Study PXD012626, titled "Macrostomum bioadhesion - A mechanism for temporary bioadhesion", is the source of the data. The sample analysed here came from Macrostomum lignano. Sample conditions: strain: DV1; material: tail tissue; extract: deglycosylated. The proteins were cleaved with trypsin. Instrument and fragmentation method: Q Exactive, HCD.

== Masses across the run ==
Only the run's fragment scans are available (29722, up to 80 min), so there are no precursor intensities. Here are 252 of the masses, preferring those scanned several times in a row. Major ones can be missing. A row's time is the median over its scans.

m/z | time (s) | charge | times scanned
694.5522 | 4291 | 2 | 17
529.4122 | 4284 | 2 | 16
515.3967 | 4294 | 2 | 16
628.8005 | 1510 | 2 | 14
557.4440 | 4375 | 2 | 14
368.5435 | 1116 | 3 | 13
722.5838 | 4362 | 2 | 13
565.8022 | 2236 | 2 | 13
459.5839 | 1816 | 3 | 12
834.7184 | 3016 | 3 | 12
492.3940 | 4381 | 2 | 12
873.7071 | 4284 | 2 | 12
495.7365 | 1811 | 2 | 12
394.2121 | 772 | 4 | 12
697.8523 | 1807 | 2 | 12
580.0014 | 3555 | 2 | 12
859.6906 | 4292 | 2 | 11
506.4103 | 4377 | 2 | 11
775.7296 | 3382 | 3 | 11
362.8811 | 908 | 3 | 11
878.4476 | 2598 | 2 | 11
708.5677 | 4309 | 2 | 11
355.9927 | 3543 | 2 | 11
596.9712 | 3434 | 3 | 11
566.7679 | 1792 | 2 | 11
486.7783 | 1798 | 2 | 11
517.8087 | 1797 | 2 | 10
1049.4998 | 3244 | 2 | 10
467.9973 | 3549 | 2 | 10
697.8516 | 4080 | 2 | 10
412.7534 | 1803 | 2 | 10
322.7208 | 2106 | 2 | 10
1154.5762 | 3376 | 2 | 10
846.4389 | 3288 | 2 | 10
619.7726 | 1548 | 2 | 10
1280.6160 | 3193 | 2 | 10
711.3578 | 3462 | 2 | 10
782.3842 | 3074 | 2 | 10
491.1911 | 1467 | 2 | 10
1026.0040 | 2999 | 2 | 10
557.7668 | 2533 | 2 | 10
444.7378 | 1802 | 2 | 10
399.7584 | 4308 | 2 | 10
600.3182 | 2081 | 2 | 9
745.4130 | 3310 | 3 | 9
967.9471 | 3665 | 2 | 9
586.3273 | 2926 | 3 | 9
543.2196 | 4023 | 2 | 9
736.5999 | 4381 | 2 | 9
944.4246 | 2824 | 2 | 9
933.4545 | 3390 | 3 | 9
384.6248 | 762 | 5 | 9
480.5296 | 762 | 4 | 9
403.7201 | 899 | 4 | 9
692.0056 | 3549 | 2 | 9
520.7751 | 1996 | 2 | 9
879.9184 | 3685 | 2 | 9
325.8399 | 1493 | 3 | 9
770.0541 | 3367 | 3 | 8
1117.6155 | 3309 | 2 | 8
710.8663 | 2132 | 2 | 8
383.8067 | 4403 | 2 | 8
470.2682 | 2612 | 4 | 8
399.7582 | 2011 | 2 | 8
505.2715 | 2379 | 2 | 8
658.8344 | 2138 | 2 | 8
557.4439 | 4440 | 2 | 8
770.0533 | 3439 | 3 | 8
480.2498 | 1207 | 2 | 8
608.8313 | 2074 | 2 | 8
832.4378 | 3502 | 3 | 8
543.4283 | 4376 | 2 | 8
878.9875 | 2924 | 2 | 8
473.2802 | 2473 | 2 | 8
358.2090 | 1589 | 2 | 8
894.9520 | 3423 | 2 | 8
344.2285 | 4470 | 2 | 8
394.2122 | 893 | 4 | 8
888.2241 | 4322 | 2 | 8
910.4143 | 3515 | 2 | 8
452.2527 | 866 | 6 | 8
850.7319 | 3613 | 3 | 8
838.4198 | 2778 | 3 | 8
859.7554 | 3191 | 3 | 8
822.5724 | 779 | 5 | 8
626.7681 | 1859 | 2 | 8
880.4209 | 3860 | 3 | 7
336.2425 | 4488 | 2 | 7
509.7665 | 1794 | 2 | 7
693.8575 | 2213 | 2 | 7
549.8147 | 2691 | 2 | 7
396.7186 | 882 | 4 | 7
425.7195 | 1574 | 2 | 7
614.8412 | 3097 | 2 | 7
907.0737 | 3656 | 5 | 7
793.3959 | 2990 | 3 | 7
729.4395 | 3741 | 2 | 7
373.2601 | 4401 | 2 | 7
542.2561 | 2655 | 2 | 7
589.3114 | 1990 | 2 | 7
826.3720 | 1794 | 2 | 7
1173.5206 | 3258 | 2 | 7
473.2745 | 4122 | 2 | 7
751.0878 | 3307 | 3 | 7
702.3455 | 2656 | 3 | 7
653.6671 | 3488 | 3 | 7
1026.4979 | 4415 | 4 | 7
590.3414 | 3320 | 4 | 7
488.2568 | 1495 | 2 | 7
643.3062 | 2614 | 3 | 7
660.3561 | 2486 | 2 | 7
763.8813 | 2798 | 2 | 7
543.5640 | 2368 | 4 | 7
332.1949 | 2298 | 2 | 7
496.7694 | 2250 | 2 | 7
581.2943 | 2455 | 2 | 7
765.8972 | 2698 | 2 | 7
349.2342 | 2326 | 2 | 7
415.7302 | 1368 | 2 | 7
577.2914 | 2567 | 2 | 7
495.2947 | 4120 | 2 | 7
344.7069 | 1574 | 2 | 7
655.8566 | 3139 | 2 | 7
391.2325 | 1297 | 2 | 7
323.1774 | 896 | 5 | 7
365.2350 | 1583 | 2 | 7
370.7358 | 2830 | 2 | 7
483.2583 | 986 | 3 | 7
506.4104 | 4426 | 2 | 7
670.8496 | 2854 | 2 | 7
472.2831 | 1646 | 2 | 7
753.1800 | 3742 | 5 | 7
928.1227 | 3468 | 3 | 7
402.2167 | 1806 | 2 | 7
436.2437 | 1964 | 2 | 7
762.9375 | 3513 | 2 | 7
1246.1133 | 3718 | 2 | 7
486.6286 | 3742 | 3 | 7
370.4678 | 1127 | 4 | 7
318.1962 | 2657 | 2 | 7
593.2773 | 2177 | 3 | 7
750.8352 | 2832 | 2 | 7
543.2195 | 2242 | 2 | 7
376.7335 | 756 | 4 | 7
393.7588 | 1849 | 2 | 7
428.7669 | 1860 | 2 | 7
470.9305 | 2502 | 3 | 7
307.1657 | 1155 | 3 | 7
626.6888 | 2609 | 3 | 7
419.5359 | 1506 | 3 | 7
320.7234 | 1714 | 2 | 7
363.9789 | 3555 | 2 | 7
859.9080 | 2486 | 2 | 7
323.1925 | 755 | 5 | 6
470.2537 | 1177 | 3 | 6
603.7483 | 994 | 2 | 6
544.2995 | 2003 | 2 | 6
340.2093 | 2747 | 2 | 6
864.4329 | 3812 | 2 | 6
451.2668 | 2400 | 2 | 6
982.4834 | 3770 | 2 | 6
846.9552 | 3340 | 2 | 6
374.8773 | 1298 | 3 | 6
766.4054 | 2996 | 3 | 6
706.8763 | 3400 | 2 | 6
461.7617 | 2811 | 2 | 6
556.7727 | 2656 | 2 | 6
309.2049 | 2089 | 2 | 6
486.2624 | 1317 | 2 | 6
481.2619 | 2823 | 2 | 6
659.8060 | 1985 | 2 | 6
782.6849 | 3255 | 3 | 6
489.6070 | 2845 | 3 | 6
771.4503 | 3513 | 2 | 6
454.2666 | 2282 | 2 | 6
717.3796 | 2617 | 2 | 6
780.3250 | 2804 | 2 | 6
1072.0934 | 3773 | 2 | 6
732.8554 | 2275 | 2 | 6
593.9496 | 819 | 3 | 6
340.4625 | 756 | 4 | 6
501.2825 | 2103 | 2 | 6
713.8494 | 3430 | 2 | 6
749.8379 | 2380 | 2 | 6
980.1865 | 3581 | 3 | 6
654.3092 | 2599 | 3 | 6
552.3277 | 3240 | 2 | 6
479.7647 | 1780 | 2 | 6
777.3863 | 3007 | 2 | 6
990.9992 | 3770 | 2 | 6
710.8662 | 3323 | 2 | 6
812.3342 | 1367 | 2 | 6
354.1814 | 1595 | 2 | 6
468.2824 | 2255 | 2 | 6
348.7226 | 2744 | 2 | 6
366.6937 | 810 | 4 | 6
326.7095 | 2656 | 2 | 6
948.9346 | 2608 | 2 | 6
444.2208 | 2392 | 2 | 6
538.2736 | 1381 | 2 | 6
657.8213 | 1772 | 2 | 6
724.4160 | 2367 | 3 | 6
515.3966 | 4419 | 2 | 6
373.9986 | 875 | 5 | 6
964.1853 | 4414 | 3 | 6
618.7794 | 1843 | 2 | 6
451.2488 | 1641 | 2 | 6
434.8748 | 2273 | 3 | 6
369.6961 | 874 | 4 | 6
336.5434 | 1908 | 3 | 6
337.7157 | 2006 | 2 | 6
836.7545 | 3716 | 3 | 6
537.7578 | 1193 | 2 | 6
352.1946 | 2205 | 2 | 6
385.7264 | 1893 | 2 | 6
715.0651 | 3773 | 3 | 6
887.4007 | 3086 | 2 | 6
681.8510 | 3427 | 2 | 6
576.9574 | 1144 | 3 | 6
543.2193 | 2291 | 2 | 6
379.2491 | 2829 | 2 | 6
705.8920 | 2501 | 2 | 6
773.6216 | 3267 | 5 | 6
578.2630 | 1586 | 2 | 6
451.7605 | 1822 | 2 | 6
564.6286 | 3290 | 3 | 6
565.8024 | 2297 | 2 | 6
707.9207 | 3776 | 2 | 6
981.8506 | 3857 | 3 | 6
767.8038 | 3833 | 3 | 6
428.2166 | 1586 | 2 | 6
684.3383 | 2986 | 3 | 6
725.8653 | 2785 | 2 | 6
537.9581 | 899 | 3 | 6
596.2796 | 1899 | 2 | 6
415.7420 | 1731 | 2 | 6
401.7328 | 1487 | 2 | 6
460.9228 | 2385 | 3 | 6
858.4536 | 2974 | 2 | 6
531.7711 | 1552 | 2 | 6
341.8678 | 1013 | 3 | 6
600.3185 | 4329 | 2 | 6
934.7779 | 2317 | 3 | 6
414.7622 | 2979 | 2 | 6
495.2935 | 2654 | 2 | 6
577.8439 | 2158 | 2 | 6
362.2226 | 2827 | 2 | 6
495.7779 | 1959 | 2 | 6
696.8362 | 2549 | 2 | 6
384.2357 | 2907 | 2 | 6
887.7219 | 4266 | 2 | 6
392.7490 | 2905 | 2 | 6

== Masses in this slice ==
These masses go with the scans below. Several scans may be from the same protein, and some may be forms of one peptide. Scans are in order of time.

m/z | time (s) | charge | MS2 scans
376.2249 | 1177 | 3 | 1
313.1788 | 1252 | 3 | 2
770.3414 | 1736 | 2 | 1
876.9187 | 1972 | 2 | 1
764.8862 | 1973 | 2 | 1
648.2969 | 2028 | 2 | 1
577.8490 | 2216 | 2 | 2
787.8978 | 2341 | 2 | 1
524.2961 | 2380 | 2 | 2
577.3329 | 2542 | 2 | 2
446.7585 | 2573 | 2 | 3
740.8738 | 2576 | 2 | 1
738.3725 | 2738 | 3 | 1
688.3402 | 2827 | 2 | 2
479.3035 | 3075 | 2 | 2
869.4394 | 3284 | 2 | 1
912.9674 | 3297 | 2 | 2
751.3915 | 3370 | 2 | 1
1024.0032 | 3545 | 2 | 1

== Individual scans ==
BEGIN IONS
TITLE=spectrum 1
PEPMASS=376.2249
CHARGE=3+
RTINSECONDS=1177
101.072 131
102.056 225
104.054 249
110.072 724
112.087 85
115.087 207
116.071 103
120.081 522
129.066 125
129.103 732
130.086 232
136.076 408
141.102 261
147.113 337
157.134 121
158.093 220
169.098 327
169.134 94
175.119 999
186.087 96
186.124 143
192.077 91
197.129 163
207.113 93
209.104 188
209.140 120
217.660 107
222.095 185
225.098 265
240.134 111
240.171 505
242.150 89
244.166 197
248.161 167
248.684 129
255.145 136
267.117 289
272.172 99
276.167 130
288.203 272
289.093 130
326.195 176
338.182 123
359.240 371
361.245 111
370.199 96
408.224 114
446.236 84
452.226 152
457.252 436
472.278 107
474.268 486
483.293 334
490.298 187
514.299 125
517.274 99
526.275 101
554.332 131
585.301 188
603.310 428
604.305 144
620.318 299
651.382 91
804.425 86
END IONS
Ions assigned:
y(1)	175.12
b(2)++	129.10
b(2)-NH3	240.17
y(4)	474.27
y(5)	603.31
y(3)	359.24
y(2)	288.20
E immonium	102.06
y(1)-NH3	158.09
y(5)-H2O	585.30
R-NH3 immonium	112.09
Shortlist: {"KKPAVEDAIR": "confident"}

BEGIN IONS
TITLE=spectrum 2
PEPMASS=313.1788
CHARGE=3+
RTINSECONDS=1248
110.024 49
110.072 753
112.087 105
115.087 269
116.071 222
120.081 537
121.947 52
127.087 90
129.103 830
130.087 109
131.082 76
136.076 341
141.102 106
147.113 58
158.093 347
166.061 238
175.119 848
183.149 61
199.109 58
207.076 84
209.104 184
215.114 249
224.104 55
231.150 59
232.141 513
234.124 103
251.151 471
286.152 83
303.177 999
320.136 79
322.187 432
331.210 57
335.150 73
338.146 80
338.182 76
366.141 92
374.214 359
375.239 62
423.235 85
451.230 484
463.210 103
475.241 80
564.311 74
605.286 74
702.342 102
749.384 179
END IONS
Ions assigned:
y(3)	303.18
y(1)	175.12
H immonium	110.07
y(2)	232.14
b(4)	451.23
b(2)	251.15
b(3)	322.19
y(4)	374.21
y(1)-NH3	158.09
y(2)-NH3	215.11
internal-HA	209.10
R-NH3 immonium	112.09
a(4)	423.24
y(3)-NH3	286.15
internal-HAE	338.15
internal-HAE-H2O	320.14
b(5)	564.31
Shortlist: {"IHAELAAGR": "confident"}

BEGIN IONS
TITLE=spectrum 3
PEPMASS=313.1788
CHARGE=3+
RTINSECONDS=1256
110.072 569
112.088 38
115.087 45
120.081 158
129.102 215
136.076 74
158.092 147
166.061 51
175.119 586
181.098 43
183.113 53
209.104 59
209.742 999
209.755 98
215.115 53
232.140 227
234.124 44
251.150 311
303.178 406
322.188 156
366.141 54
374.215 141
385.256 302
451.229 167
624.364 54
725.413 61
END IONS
The same precursor as scan 2 and at about the same time. Recurring here: that scan's b(2), b(3), b(4), y(1), y(2), y(3) and y(4).
Ions assigned:
y(1)	175.12
H immonium	110.07
y(3)	303.18
b(2)	251.15
y(2)	232.14
b(4)	451.23
b(3)	322.19
y(1)-NH3	158.09
y(4)	374.22
internal-HA	209.10
y(2)-NH3	215.12
R-NH3 immonium	112.09
Shortlist: {"IHAELAAGR": "confident"}

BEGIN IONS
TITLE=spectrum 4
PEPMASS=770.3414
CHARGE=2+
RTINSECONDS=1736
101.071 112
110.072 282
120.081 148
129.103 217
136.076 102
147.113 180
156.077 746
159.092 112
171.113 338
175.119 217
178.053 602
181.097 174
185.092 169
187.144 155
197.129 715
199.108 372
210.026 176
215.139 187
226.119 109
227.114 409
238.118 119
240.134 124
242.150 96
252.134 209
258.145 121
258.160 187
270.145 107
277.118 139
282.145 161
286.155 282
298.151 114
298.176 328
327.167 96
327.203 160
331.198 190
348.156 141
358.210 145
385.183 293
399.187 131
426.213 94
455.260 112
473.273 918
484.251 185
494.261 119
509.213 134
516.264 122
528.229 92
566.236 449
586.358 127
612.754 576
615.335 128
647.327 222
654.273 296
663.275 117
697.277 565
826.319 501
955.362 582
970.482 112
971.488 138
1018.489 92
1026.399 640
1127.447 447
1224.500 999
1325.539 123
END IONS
Ions assigned:
y(11)	1224.50
b(2)-H2O	197.13
y(9)	1026.40
y(8)	955.36
y(11)++	612.75
y(6)	697.28
y(7)	826.32
y(5)	566.24
y(10)	1127.45
internal-TP	199.11
internal-TP-CO	171.11
b(3)-H2O	298.18
y(12)-H2O++	654.27
y(1)	175.12
internal-PTA-H2O	252.13
b(2)	215.14
internal-TP-H2O	181.10
a(2)	187.14
y(4)	509.21
internal-PTAE	399.19
y(12)	1325.54
y(12)++	663.28
internal-PTA	270.15
internal-PTAEE	528.23
Shortlist: {"LTTPTAEEMGSC(+57.02)SR": "confident"}

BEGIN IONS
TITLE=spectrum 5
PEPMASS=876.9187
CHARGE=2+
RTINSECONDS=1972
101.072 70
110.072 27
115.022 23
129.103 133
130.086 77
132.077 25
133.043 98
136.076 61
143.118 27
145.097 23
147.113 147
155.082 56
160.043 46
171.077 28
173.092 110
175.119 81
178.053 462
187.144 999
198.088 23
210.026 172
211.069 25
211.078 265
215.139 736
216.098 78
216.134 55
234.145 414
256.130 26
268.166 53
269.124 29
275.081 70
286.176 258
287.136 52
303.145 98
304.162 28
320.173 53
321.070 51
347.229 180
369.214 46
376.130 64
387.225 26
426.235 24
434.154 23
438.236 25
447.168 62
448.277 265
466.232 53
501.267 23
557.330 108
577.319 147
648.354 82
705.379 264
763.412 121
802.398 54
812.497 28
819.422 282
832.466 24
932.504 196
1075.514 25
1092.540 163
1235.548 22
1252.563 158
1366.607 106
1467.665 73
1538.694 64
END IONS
Ions assigned:
a(2)	187.14
b(2)	215.14
y(2)	234.15
y(8)	819.42
y(4)	448.28
y(7)	705.38
b(3)	286.18
y(9)	932.50
y(3)	347.23
y(10)	1092.54
y(11)	1252.56
y(1)	147.11
y(5)	577.32
y(1)-H2O	129.10
internal-AT	173.09
y(12)	1366.61
C(cam) immonium	133.04
y(6)	648.35
internal-TN	216.10
y(1)-NH3	130.09
y(13)	1467.67
internal-NC(+57.02)	275.08
y(14)	1538.69
internal-TNC(+57.02)	376.13
internal-ATNC(+57.02)	447.17
internal-AT-H2O	155.08
y(2)-H2O	216.13
y(8)-NH3	802.40
b(3)-H2O	268.17
internal-ATN	287.14
internal-C(+57.02)C(+57.02)	321.07
b(4)-H2O	369.21
internal-ATN-H2O	269.12
b(4)	387.23
y(10)-NH3	1075.51
internal-TN-H2O	198.09
b(5)	501.27
internal-AT-CO	145.10
internal-C(+57.02)C(+57.02)L	434.15
y(11)-NH3	1235.55
Shortlist: {"TLATNC(+57.02)C(+57.02)LNGAETLSK": "confident"}

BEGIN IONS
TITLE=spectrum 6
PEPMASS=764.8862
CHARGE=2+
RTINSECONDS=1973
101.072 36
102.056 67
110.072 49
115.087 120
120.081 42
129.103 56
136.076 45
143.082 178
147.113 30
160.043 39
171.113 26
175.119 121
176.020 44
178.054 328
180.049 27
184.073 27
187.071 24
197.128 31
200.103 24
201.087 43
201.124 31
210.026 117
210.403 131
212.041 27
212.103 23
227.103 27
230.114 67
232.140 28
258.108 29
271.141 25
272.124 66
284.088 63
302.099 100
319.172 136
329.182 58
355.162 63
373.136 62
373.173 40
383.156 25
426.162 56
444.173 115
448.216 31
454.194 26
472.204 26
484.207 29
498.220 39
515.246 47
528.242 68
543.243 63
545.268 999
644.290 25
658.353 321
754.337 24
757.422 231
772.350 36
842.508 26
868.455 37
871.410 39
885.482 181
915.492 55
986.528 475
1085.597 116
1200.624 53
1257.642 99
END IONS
Ions assigned:
y(5)	545.27
y(9)	986.53
y(6)	658.35
y(7)	757.42
y(8)	885.48
b(2)	143.08
y(3)	319.17
y(1)	175.12
a(2)	115.09
y(10)	1085.60
b(5)	444.17
internal-EGD	302.10
y(12)	1257.64
y(5)-NH3	528.24
E immonium	102.06
internal-TQ	230.11
b(3)	272.12
internal-EGD-H2O	284.09
b(6)	543.24
internal-AEGD	373.14
internal-VTQ	329.18
b(5)-H2O	426.16
y(11)	1200.62
a(6)	515.25
internal-AE	201.09
internal-GDVT	373.17
b(9)	871.41
y(8)-NH3	868.46
b(8)	772.35
Q immonium	101.07
internal-VT	201.12
y(4)	448.22
internal-AEG	258.11
y(2)	232.14
internal-PE	227.10
b(7)	644.29
internal-EG	187.07
b(8)-H2O	754.34
internal-TQ-H2O	212.10
Shortlist: {"AAEGDVTQVIPESGR": "confident"}

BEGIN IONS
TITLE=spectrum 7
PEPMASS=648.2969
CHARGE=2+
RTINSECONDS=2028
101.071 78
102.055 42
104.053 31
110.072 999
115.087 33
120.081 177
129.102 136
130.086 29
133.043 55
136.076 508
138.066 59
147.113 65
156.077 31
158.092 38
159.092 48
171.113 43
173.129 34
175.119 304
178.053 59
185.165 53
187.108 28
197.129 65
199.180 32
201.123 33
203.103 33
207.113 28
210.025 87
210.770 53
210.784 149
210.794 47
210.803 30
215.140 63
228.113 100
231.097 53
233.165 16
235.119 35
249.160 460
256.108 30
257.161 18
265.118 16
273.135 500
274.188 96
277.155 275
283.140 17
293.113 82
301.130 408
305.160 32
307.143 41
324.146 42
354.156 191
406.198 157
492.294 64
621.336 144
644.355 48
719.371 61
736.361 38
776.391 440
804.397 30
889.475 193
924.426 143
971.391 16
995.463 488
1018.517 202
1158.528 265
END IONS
Ions assigned:
H immonium	110.07
Y immonium	136.08
a(2)	273.14
y(9)	995.46
b(2)	301.13
y(1)	175.12
y(10)	1158.53
b(3)-H2O	354.16
F immonium	120.08
y(5)	621.34
y(8)	924.43
y(4)	492.29
internal-AV	171.11
E immonium	102.06
y(6)	736.36
y(1)-NH3	158.09
y(2)-NH3	305.16
M immonium	104.05
Shortlist: {"HYAGMDEAVFR": "confident"}

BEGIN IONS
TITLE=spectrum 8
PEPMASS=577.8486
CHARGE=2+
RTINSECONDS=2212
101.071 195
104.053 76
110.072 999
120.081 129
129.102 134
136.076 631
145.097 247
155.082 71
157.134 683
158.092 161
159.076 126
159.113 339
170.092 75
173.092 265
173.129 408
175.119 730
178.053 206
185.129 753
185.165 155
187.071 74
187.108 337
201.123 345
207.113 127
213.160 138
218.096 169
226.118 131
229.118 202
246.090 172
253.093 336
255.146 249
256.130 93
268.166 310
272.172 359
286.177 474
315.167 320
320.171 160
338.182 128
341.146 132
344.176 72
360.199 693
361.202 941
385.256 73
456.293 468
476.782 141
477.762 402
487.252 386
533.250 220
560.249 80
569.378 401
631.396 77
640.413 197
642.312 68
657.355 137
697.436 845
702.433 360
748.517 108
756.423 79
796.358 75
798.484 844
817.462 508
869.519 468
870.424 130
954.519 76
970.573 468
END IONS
Ions assigned:
y(7)	697.44
y(8)	798.48
b(2)	185.13
y(1)	175.12
a(2)	157.13
b(3)	286.18
y(4)	456.29
y(9)	869.52
y(10)	970.57
y(5)	569.38
y(2)	272.17
b(3)-H2O	268.17
internal-AT	173.09
y(2)-NH3	255.15
internal-AT-CO	145.10
y(6)	640.41
y(1)-NH3	158.09
y(10)-H2O++	476.78
internal-TG	159.08
y(3)	385.26
internal-AT-H2O	155.08
Shortlist: {"LATATGAIALPR": "confident"}

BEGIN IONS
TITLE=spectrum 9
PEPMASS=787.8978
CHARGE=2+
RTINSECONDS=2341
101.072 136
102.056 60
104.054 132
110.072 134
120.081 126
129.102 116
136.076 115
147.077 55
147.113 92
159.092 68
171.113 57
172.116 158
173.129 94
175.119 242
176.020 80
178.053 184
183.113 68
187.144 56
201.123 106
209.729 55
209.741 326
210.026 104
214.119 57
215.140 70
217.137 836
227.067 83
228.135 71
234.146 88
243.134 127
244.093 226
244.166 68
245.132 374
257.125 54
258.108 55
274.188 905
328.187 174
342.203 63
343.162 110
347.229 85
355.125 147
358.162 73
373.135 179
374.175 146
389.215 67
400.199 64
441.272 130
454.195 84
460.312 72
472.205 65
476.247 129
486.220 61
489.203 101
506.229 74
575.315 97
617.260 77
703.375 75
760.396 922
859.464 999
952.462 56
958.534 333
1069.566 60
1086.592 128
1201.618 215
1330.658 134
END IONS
Ions assigned:
y(8)	859.46
y(7)	760.40
y(2)	274.19
a(2)	217.14
b(2)	245.13
y(9)	958.53
y(1)	175.12
internal-DQ	244.09
y(11)	1201.62
internal-EDQ	373.14
internal-EDQ-H2O	355.13
b(3)	374.18
Q immonium	101.07
y(12)	1330.66
M immonium	104.05
y(4)	476.25
y(10)	1086.59
internal-LE	243.13
internal-DQV	343.16
b(4)	489.20
y(5)	575.32
b(5)	617.26
y(6)	703.38
internal-LED	358.16
internal-QV	228.14
internal-LE-CO	215.14
y(3)	389.22
internal-EDQV	472.21
internal-LEDQ	486.22
y(10)-NH3	1069.57
E immonium	102.06
Shortlist: {"MLEDQVVGQVSDVR": "confident"}

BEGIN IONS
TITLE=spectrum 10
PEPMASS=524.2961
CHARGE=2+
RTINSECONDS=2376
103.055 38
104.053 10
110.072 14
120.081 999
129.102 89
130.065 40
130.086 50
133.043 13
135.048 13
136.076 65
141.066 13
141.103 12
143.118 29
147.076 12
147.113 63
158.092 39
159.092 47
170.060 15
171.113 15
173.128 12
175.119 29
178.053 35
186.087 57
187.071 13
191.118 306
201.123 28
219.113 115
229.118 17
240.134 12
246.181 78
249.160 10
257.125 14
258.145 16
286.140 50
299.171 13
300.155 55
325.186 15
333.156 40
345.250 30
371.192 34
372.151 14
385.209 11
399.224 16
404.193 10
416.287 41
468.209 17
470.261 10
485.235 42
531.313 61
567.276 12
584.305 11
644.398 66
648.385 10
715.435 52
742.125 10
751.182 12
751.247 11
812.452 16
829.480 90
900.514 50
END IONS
Ions assigned:
F immonium	120.08
a(2)	191.12
b(2)	219.11
y(8)	829.48
y(1)-H2O	129.10
y(2)	246.18
y(6)	644.40
y(1)	147.11
y(5)	531.31
internal-AN	186.09
internal-ALD	300.16
y(7)	715.44
internal-DAV	286.14
y(1)-NH3	130.09
y(9)	900.51
y(4)	416.29
b(3)	333.16
internal-AN-CO	158.09
internal-ALDA	371.19
y(3)	345.25
internal-AV-CO	143.12
internal-LD-CO	201.12
internal-LD	229.12
y(8)-NH3	812.45
internal-LDAV	399.22
internal-AV	171.11
internal-ANA	257.13
internal-DA	187.07
internal-NAL	299.17
internal-DAVV	385.21
b(4)	404.19
Shortlist: {"FANALDAVVK": "confident"}

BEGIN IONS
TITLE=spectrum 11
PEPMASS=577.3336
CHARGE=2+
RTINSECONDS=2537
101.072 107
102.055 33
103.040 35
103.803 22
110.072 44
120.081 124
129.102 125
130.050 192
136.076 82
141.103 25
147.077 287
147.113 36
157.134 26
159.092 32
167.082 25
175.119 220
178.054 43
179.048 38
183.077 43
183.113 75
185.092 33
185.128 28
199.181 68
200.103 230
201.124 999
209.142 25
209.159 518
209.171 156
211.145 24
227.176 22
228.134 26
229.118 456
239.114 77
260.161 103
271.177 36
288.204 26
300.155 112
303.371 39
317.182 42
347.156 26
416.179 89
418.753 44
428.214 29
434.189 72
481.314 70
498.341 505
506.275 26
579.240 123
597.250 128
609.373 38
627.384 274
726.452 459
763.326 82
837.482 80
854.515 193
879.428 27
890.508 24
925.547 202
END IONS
Ions assigned:
a(2)	201.12
y(4)	498.34
y(6)	726.45
b(2)	229.12
y(5)	627.38
internal-AQ	200.10
y(1)	175.12
y(8)	925.55
y(7)	854.52
b(3)	300.16
Q immonium	101.07
y(7)-NH3	837.48
y(4)-NH3	481.31
internal-LI-CO	199.18
y(7)-H2O++	418.75
y(5)-H2O	609.37
y(2)-NH3	271.18
E immonium	102.06
b(4)	428.21
internal-IA	185.13
internal-IA-CO	157.13
y(2)	288.20
internal-QV	228.13
internal-PL	211.15
internal-LI	227.18
Shortlist: {"DIAQVEPLIR": "confident"}

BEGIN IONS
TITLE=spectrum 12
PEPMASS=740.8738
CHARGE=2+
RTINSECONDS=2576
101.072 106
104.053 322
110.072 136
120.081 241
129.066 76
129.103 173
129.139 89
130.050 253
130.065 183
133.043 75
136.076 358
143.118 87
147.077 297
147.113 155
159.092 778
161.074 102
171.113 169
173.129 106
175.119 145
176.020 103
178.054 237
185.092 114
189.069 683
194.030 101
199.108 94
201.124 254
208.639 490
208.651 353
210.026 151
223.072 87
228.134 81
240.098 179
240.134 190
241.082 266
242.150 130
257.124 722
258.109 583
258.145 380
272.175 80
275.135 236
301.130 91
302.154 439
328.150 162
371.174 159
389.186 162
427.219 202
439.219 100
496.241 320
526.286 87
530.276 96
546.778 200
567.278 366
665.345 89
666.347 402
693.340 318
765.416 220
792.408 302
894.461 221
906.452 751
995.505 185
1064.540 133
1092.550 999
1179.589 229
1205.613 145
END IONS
Ions assigned:
y(10)	1092.55
b(2)	189.07
b(3)	302.15
y(6)	666.35
y(2)-H2O	258.15
y(5)	567.28
Y immonium	136.08
M immonium	104.05
y(4)	496.24
y(11)	1179.59
y(8)	894.46
y(7)	765.42
internal-PTEV	427.22
y(10)++	546.78
y(9)	995.51
y(1)-H2O	129.10
internal-PTE	328.15
b(4)	389.19
b(4)-H2O	371.17
y(1)	147.11
a(2)	161.07
y(3)	439.22
internal-PTEVV	526.29
internal-VAG	228.13
Shortlist: {"MGLSPTEVVAGYEK": "confident"}

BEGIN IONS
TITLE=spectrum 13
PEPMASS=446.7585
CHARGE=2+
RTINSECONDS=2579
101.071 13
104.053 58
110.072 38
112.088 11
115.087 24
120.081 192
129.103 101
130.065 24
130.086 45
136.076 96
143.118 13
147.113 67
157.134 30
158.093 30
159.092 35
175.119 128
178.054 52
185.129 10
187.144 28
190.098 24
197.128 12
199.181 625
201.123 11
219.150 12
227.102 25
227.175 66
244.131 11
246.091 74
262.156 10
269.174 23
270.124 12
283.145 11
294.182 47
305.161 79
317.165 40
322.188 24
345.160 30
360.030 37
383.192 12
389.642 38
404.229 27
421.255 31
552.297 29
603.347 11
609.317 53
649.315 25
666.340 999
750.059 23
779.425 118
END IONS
Ions assigned:
y(6)	666.34
a(2)	199.18
F immonium	120.08
y(1)	175.12
y(7)	779.43
y(5)++	305.16
internal-GGM	246.09
b(2)	227.18
M immonium	104.05
y(5)	609.32
y(3)	421.26
internal-GGMV	345.16
y(1)-NH3	158.09
y(4)	552.30
y(3)-NH3	404.23
y(6)-NH3	649.32
y(2)	322.19
R-NH3 immonium	112.09
Shortlist: {"LIGGMVFR": "confident"}

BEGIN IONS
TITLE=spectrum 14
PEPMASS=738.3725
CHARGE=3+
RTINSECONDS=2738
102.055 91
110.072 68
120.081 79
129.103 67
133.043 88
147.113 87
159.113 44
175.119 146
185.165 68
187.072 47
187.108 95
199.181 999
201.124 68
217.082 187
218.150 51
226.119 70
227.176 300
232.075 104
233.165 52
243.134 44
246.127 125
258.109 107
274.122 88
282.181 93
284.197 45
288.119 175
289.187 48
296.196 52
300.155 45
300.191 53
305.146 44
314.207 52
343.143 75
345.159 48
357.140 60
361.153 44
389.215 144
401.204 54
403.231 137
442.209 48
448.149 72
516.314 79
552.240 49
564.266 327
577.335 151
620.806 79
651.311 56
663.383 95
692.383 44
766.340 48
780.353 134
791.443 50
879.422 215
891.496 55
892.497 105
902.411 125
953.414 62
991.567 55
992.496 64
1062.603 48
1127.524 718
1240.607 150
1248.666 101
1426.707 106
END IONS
Ions assigned:
a(2)	199.18
y(10)	1127.52
y(10)++	564.27
b(2)	227.18
internal-SE	217.08
internal-SEA	288.12
y(11)	1240.61
y(1)	175.12
y(3)	389.22
y(8)	902.41
internal-C(+57.02)I-CO	246.13
y(13)	1426.71
internal-AC(+57.02)	232.08
internal-SV	187.11
internal-ISV-H2O	282.18
E immonium	102.06
internal-C(+57.02)I	274.12
C(cam) immonium	133.04
y(11)++	620.81
F immonium	120.08
internal-C(+57.02)IS-H2O	343.14
internal-SEAC(+57.02)	448.15
internal-PQ	226.12
internal-IS	201.12
H immonium	110.07
y(5)	651.31
internal-ISEA	401.20
internal-ISV	300.19
b(3)	314.21
b(3)-H2O	296.20
internal-AC(+57.02)I	345.16
internal-C(+57.02)IS	361.15
internal-SV-CO	159.11
Shortlist: {"LISEAC(+57.02)ISVLPQGGHFDVDR": "fairly confident"}

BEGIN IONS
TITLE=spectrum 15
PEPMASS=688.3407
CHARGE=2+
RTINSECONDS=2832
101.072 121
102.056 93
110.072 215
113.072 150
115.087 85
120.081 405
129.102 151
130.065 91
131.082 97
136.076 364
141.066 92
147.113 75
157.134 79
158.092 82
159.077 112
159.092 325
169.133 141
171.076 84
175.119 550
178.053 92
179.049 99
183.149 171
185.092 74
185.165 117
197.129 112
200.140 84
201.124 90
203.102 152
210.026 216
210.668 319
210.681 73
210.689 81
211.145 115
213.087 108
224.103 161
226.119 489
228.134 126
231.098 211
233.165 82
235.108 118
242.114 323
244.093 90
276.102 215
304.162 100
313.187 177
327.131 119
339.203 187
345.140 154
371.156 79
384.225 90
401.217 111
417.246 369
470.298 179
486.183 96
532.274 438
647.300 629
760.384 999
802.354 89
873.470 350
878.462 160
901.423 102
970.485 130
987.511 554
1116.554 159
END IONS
Ions assigned:
y(6)	760.38
y(5)	647.30
y(8)	987.51
y(1)	175.12
y(4)	532.27
y(3)	417.25
y(7)	873.47
b(3)-H2O	242.11
internal-TE	231.10
y(9)	1116.55
internal-TEN	345.14
internal-TE-CO	203.10
y(8)-NH3	970.49
internal-NL	228.13
internal-TEN-H2O	327.13
b(2)	159.08
internal-TE-H2O	213.09
y(2)	304.16
a(2)	131.08
b(5)-NH3	486.18
E immonium	102.06
b(2)-H2O	141.07
internal-EN	244.09
internal-NL-CO	200.14
y(1)-NH3	158.09
b(4)-H2O	371.16
Shortlist: {"ASTENLLDDLER": "confident"}

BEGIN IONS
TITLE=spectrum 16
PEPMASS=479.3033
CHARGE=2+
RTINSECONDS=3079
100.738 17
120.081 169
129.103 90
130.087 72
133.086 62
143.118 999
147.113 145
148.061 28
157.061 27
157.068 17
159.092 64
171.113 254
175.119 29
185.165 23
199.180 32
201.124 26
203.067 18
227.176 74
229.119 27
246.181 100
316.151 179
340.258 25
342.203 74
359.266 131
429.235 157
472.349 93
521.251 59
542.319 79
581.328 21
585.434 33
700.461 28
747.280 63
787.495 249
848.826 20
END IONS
Ions assigned:
a(2)	143.12
b(2)	171.11
y(7)	787.50
internal-LSD	316.15
internal-LSDL	429.24
y(1)	147.11
y(3)	359.27
y(2)	246.18
y(4)	472.35
y(1)-H2O	129.10
internal-LL	227.18
internal-DLL	342.20
y(1)-NH3	130.09
y(5)	585.43
internal-LL-CO	199.18
y(6)	700.46
internal-DL	229.12
internal-LS	201.12
internal-LLL	340.26
b(6)-H2O	581.33
internal-SD	203.07
Shortlist: {"GLSDLLLVK": "confident"}

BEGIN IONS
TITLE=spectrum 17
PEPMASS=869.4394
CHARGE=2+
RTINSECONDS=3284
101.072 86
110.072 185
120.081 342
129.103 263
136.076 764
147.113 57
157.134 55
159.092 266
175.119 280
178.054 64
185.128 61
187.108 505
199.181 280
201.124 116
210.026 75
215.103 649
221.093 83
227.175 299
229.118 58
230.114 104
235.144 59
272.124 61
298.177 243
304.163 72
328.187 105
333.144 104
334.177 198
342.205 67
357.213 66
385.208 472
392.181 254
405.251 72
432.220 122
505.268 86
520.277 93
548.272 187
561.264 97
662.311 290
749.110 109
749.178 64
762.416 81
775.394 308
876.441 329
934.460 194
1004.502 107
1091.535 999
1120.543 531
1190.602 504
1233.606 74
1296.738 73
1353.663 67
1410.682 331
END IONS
Ions assigned:
y(9)	1091.54
Y immonium	136.08
b(2)	215.10
a(2)	187.11
y(10)	1190.60
b(4)	385.21
y(12)	1410.68
y(7)	876.44
y(6)	775.39
y(5)	662.31
y(1)	175.12
internal-LGY	334.18
b(5)	548.27
y(3)	432.22
y(8)	1004.50
b(3)	328.19
internal-QT	230.11
y(4)	561.26
a(5)	520.28
Q immonium	101.07
internal-GY	221.09
y(2)	304.16
y(11)	1353.66
a(4)	357.21
Shortlist: {"DVLGYVSQTLTEQER": "confident"}

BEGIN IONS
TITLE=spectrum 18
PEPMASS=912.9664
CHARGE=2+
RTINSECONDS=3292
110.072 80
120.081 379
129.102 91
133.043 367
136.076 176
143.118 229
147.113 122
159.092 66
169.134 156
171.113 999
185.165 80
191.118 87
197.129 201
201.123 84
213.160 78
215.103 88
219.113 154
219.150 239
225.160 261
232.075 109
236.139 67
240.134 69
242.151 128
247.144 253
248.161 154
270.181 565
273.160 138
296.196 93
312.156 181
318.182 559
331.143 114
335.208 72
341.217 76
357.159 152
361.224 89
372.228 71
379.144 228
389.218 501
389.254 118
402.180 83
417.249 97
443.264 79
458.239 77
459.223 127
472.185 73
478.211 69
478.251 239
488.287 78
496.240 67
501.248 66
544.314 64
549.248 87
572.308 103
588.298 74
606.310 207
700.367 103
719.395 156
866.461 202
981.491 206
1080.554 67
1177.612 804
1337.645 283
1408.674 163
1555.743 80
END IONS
Ions assigned:
b(2)	171.11
y(10)	1177.61
b(3)	270.18
internal-AVF	318.18
internal-FLQ	389.22
F immonium	120.08
C(cam) immonium	133.04
y(11)	1337.65
internal-VF	247.14
internal-VF-CO	219.15
y(4)	478.25
a(2)	143.12
internal-FAC(+57.02)	379.14
y(5)	606.31
y(8)	981.49
y(7)	866.46
internal-PV	197.13
internal-PVD	312.16
y(12)	1408.67
internal-PV-CO	169.13
y(6)	719.40
internal-FA	219.11
y(2)	248.16
internal-C(+57.02)PV	357.16
internal-LQ	242.15
internal-PVDF	459.22
y(1)	147.11
a(4)	389.25
internal-AC(+57.02)	232.08
internal-PVDFL	572.31
internal-PVDFLQ	700.37
b(4)	417.25
y(1)-H2O	129.10
internal-VD	215.10
internal-FA-CO	191.12
y(13)	1555.74
b(5)	488.29
y(5)-H2O	588.30
internal-C(+57.02)PVD	472.19
internal-VFAC(+57.02)	478.21
y(9)	1080.55
Shortlist: {"VAVFAC(+57.02)PVDFLQTETK": "confident"}

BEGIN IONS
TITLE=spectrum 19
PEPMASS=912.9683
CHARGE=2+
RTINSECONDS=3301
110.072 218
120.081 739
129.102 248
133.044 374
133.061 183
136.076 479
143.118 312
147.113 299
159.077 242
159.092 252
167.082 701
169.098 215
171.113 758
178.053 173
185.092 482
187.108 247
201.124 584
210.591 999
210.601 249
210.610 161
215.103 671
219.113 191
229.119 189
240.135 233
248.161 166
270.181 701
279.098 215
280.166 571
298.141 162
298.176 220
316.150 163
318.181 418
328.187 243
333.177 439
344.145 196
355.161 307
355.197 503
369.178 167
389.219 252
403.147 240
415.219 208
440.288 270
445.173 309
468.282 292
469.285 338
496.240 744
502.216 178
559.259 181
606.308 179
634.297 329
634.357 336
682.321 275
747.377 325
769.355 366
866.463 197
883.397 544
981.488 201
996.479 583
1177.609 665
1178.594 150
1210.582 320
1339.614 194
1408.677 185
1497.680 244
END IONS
Same precursor as scan 18 and at about the same time. Shared peaks include scan 18's b(3), y(1), y(2), y(5), y(7), y(8), y(10) and y(12).
Ions assigned:
b(2)	171.11
F immonium	120.08
b(3)	270.18
y(10)	1177.61
internal-AVF	318.18
C(cam) immonium	133.04
a(2)	143.12
y(1)	147.11
internal-FLQ	389.22
y(1)-H2O	129.10
y(8)	981.49
y(7)	866.46
y(12)	1408.68
y(5)	606.31
y(2)	248.16
Shortlist: {"VAVFAC(+57.02)PVDFLQTETK": "confident"}
Looks chimeric with: VDISAEDVINSWYGEK (2+), giving b(2) 215.10, b(3) 328.19, y(3) 333.18, b(4) 415.22, y(4) 496.24, y(5) 682.32, y(6) 769.36, y(7) 883.40, y(8) 996.48, y(10) 1210.58, y(11) 1339.61, y(13) 1497.68

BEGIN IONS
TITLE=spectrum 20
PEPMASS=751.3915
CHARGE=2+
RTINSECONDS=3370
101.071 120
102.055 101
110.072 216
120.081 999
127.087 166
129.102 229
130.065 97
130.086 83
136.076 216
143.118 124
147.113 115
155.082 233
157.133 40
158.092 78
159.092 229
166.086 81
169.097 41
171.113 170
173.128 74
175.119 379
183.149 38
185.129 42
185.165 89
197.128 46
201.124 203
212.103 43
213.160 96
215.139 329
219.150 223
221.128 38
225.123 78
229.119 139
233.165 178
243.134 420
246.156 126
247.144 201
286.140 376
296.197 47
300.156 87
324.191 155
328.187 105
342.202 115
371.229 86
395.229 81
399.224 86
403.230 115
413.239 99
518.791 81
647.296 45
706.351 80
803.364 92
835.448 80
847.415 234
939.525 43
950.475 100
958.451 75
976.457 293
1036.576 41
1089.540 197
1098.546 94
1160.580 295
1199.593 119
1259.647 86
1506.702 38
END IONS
Ions assigned:
b(2)	243.13
y(1)	175.12
a(2)	215.14
y(10)	1160.58
y(8)	976.46
y(7)	847.42
y(9)	1089.54
b(3)-H2O	324.19
y(3)	403.23
b(3)	342.20
a(1)	102.06
b(4)	413.24
y(11)	1259.65
b(4)-H2O	395.23
b(2)-H2O	225.12
y(1)-NH3	158.09
y(8)-H2O	958.45
y(5)	647.30
Shortlist: {"ELVALESLEDLDR": "confident"}

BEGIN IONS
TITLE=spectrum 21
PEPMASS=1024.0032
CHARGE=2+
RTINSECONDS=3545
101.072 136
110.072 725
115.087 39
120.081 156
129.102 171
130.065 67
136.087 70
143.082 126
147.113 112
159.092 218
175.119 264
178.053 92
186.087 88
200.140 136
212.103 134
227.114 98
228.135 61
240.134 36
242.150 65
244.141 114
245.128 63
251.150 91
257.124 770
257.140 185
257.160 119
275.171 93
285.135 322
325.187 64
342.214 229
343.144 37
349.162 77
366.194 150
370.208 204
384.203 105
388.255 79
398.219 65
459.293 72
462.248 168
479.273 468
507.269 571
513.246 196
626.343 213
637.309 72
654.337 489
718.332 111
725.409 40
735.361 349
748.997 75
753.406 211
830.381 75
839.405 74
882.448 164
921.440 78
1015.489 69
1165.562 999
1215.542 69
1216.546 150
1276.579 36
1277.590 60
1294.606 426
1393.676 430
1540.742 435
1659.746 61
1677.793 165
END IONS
Ions assigned:
y(9)	1165.56
b(3)	257.12
H immonium	110.07
b(5)	507.27
b(6)	654.34
a(5)	479.27
y(12)	1540.74
y(11)	1393.68
y(10)	1294.61
y(6)	735.36
internal-HF	285.14
y(1)	175.12
a(4)	342.21
W immonium	159.09
a(6)	626.34
b(7)	753.41
b(4)	370.21
internal-HFVE	513.25
internal-HF-CO	257.14
y(13)	1677.79
b(8)	882.45
F immonium	120.08
internal-NI-CO	200.14
internal-PN	212.10
b(2)	143.08
y(6)-NH3	718.33
internal-HFV	384.20
internal-IH	251.15
internal-AN	186.09
y(7)	921.44
y(13)++	839.41
b(6)-NH3	637.31
prec-NH3++	1015.49
internal-IHF	398.22
internal-PF	245.13
internal-NI	228.14
y(10)-NH3	1277.59
a(7)	725.41
a(2)	115.09
internal-PNM	343.14
Shortlist: {"AANIHFVEPFWPNMFAR": "confident"}

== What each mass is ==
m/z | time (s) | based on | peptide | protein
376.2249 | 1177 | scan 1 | KKPAVEDAIR | Alpha_adaptinC2 domain-containing protein (A0A1I8HUH3)
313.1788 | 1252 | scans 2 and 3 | IHAELAAGR | Uncharacterized protein (A0A267DYR8)
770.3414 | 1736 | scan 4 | LTTPTAEEMGSC(+57.02)SR | Uncharacterized protein (A0A267DYR8)
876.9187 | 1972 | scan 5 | TLATNC(+57.02)C(+57.02)LNGAETLSK | Uncharacterized protein (A0A267DYR8)
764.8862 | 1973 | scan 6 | AAEGDVTQVIPESGR | Uncharacterized protein (A0A267DYR8)
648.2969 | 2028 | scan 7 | HYAGMDEAVFR | Uncharacterized protein (A0A267DYR8)
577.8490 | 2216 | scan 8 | LATATGAIALPR | Uncharacterized protein (A0A267DYR8)
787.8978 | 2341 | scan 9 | MLEDQVVGQVSDVR | Uncharacterized protein (A0A267DYR8)
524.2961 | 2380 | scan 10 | FANALDAVVK | Uncharacterized protein (A0A267DYR8)
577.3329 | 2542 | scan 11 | DIAQVEPLIR | Uncharacterized protein (A0A267DYR8)
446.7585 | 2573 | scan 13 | LIGGMVFR | Uncharacterized protein (A0A267DYR8)
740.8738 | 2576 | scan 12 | MGLSPTEVVAGYEK | a variant or close relative of Uncharacterized protein (A0A267DYR8)
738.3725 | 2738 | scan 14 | LISEAC(+57.02)ISVLPQGGHFDVDR | Uncharacterized protein (A0A267DYR8)
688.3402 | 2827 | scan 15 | ASTENLLDDLER | Uncharacterized protein (A0A267DYR8)
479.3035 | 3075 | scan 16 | GLSDLLLVK | Uncharacterized protein (A0A267DYR8)
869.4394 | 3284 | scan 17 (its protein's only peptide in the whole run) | DVLGYVSQTLTEQER | Caprin-1 dimerization domain-containing protein (A0A267F6Z1) (rests on one peptide)
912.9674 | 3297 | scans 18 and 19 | VAVFAC(+57.02)PVDFLQTETK | Uncharacterized protein (A0A267DYR8)
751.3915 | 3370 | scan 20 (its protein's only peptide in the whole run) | ELVALESLEDLDR | Reticulocalbin-3 (A0A1I8H5M9) (rests on one peptide)
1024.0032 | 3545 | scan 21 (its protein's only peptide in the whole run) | AANIHFVEPFWPNMFAR | Large ribosomal subunit protein P1 (A0A267G194) (rests on one peptide)

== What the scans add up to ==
- Scans 2, 3, 4, 5, 6, 7, 8, 9, 10, 11, 12, 13, 14, 15, 16, 18 and 19: 15 peptides of Uncharacterized protein (BOX15_Mlig007856g2, A0A267DYR8) or of its close relatives.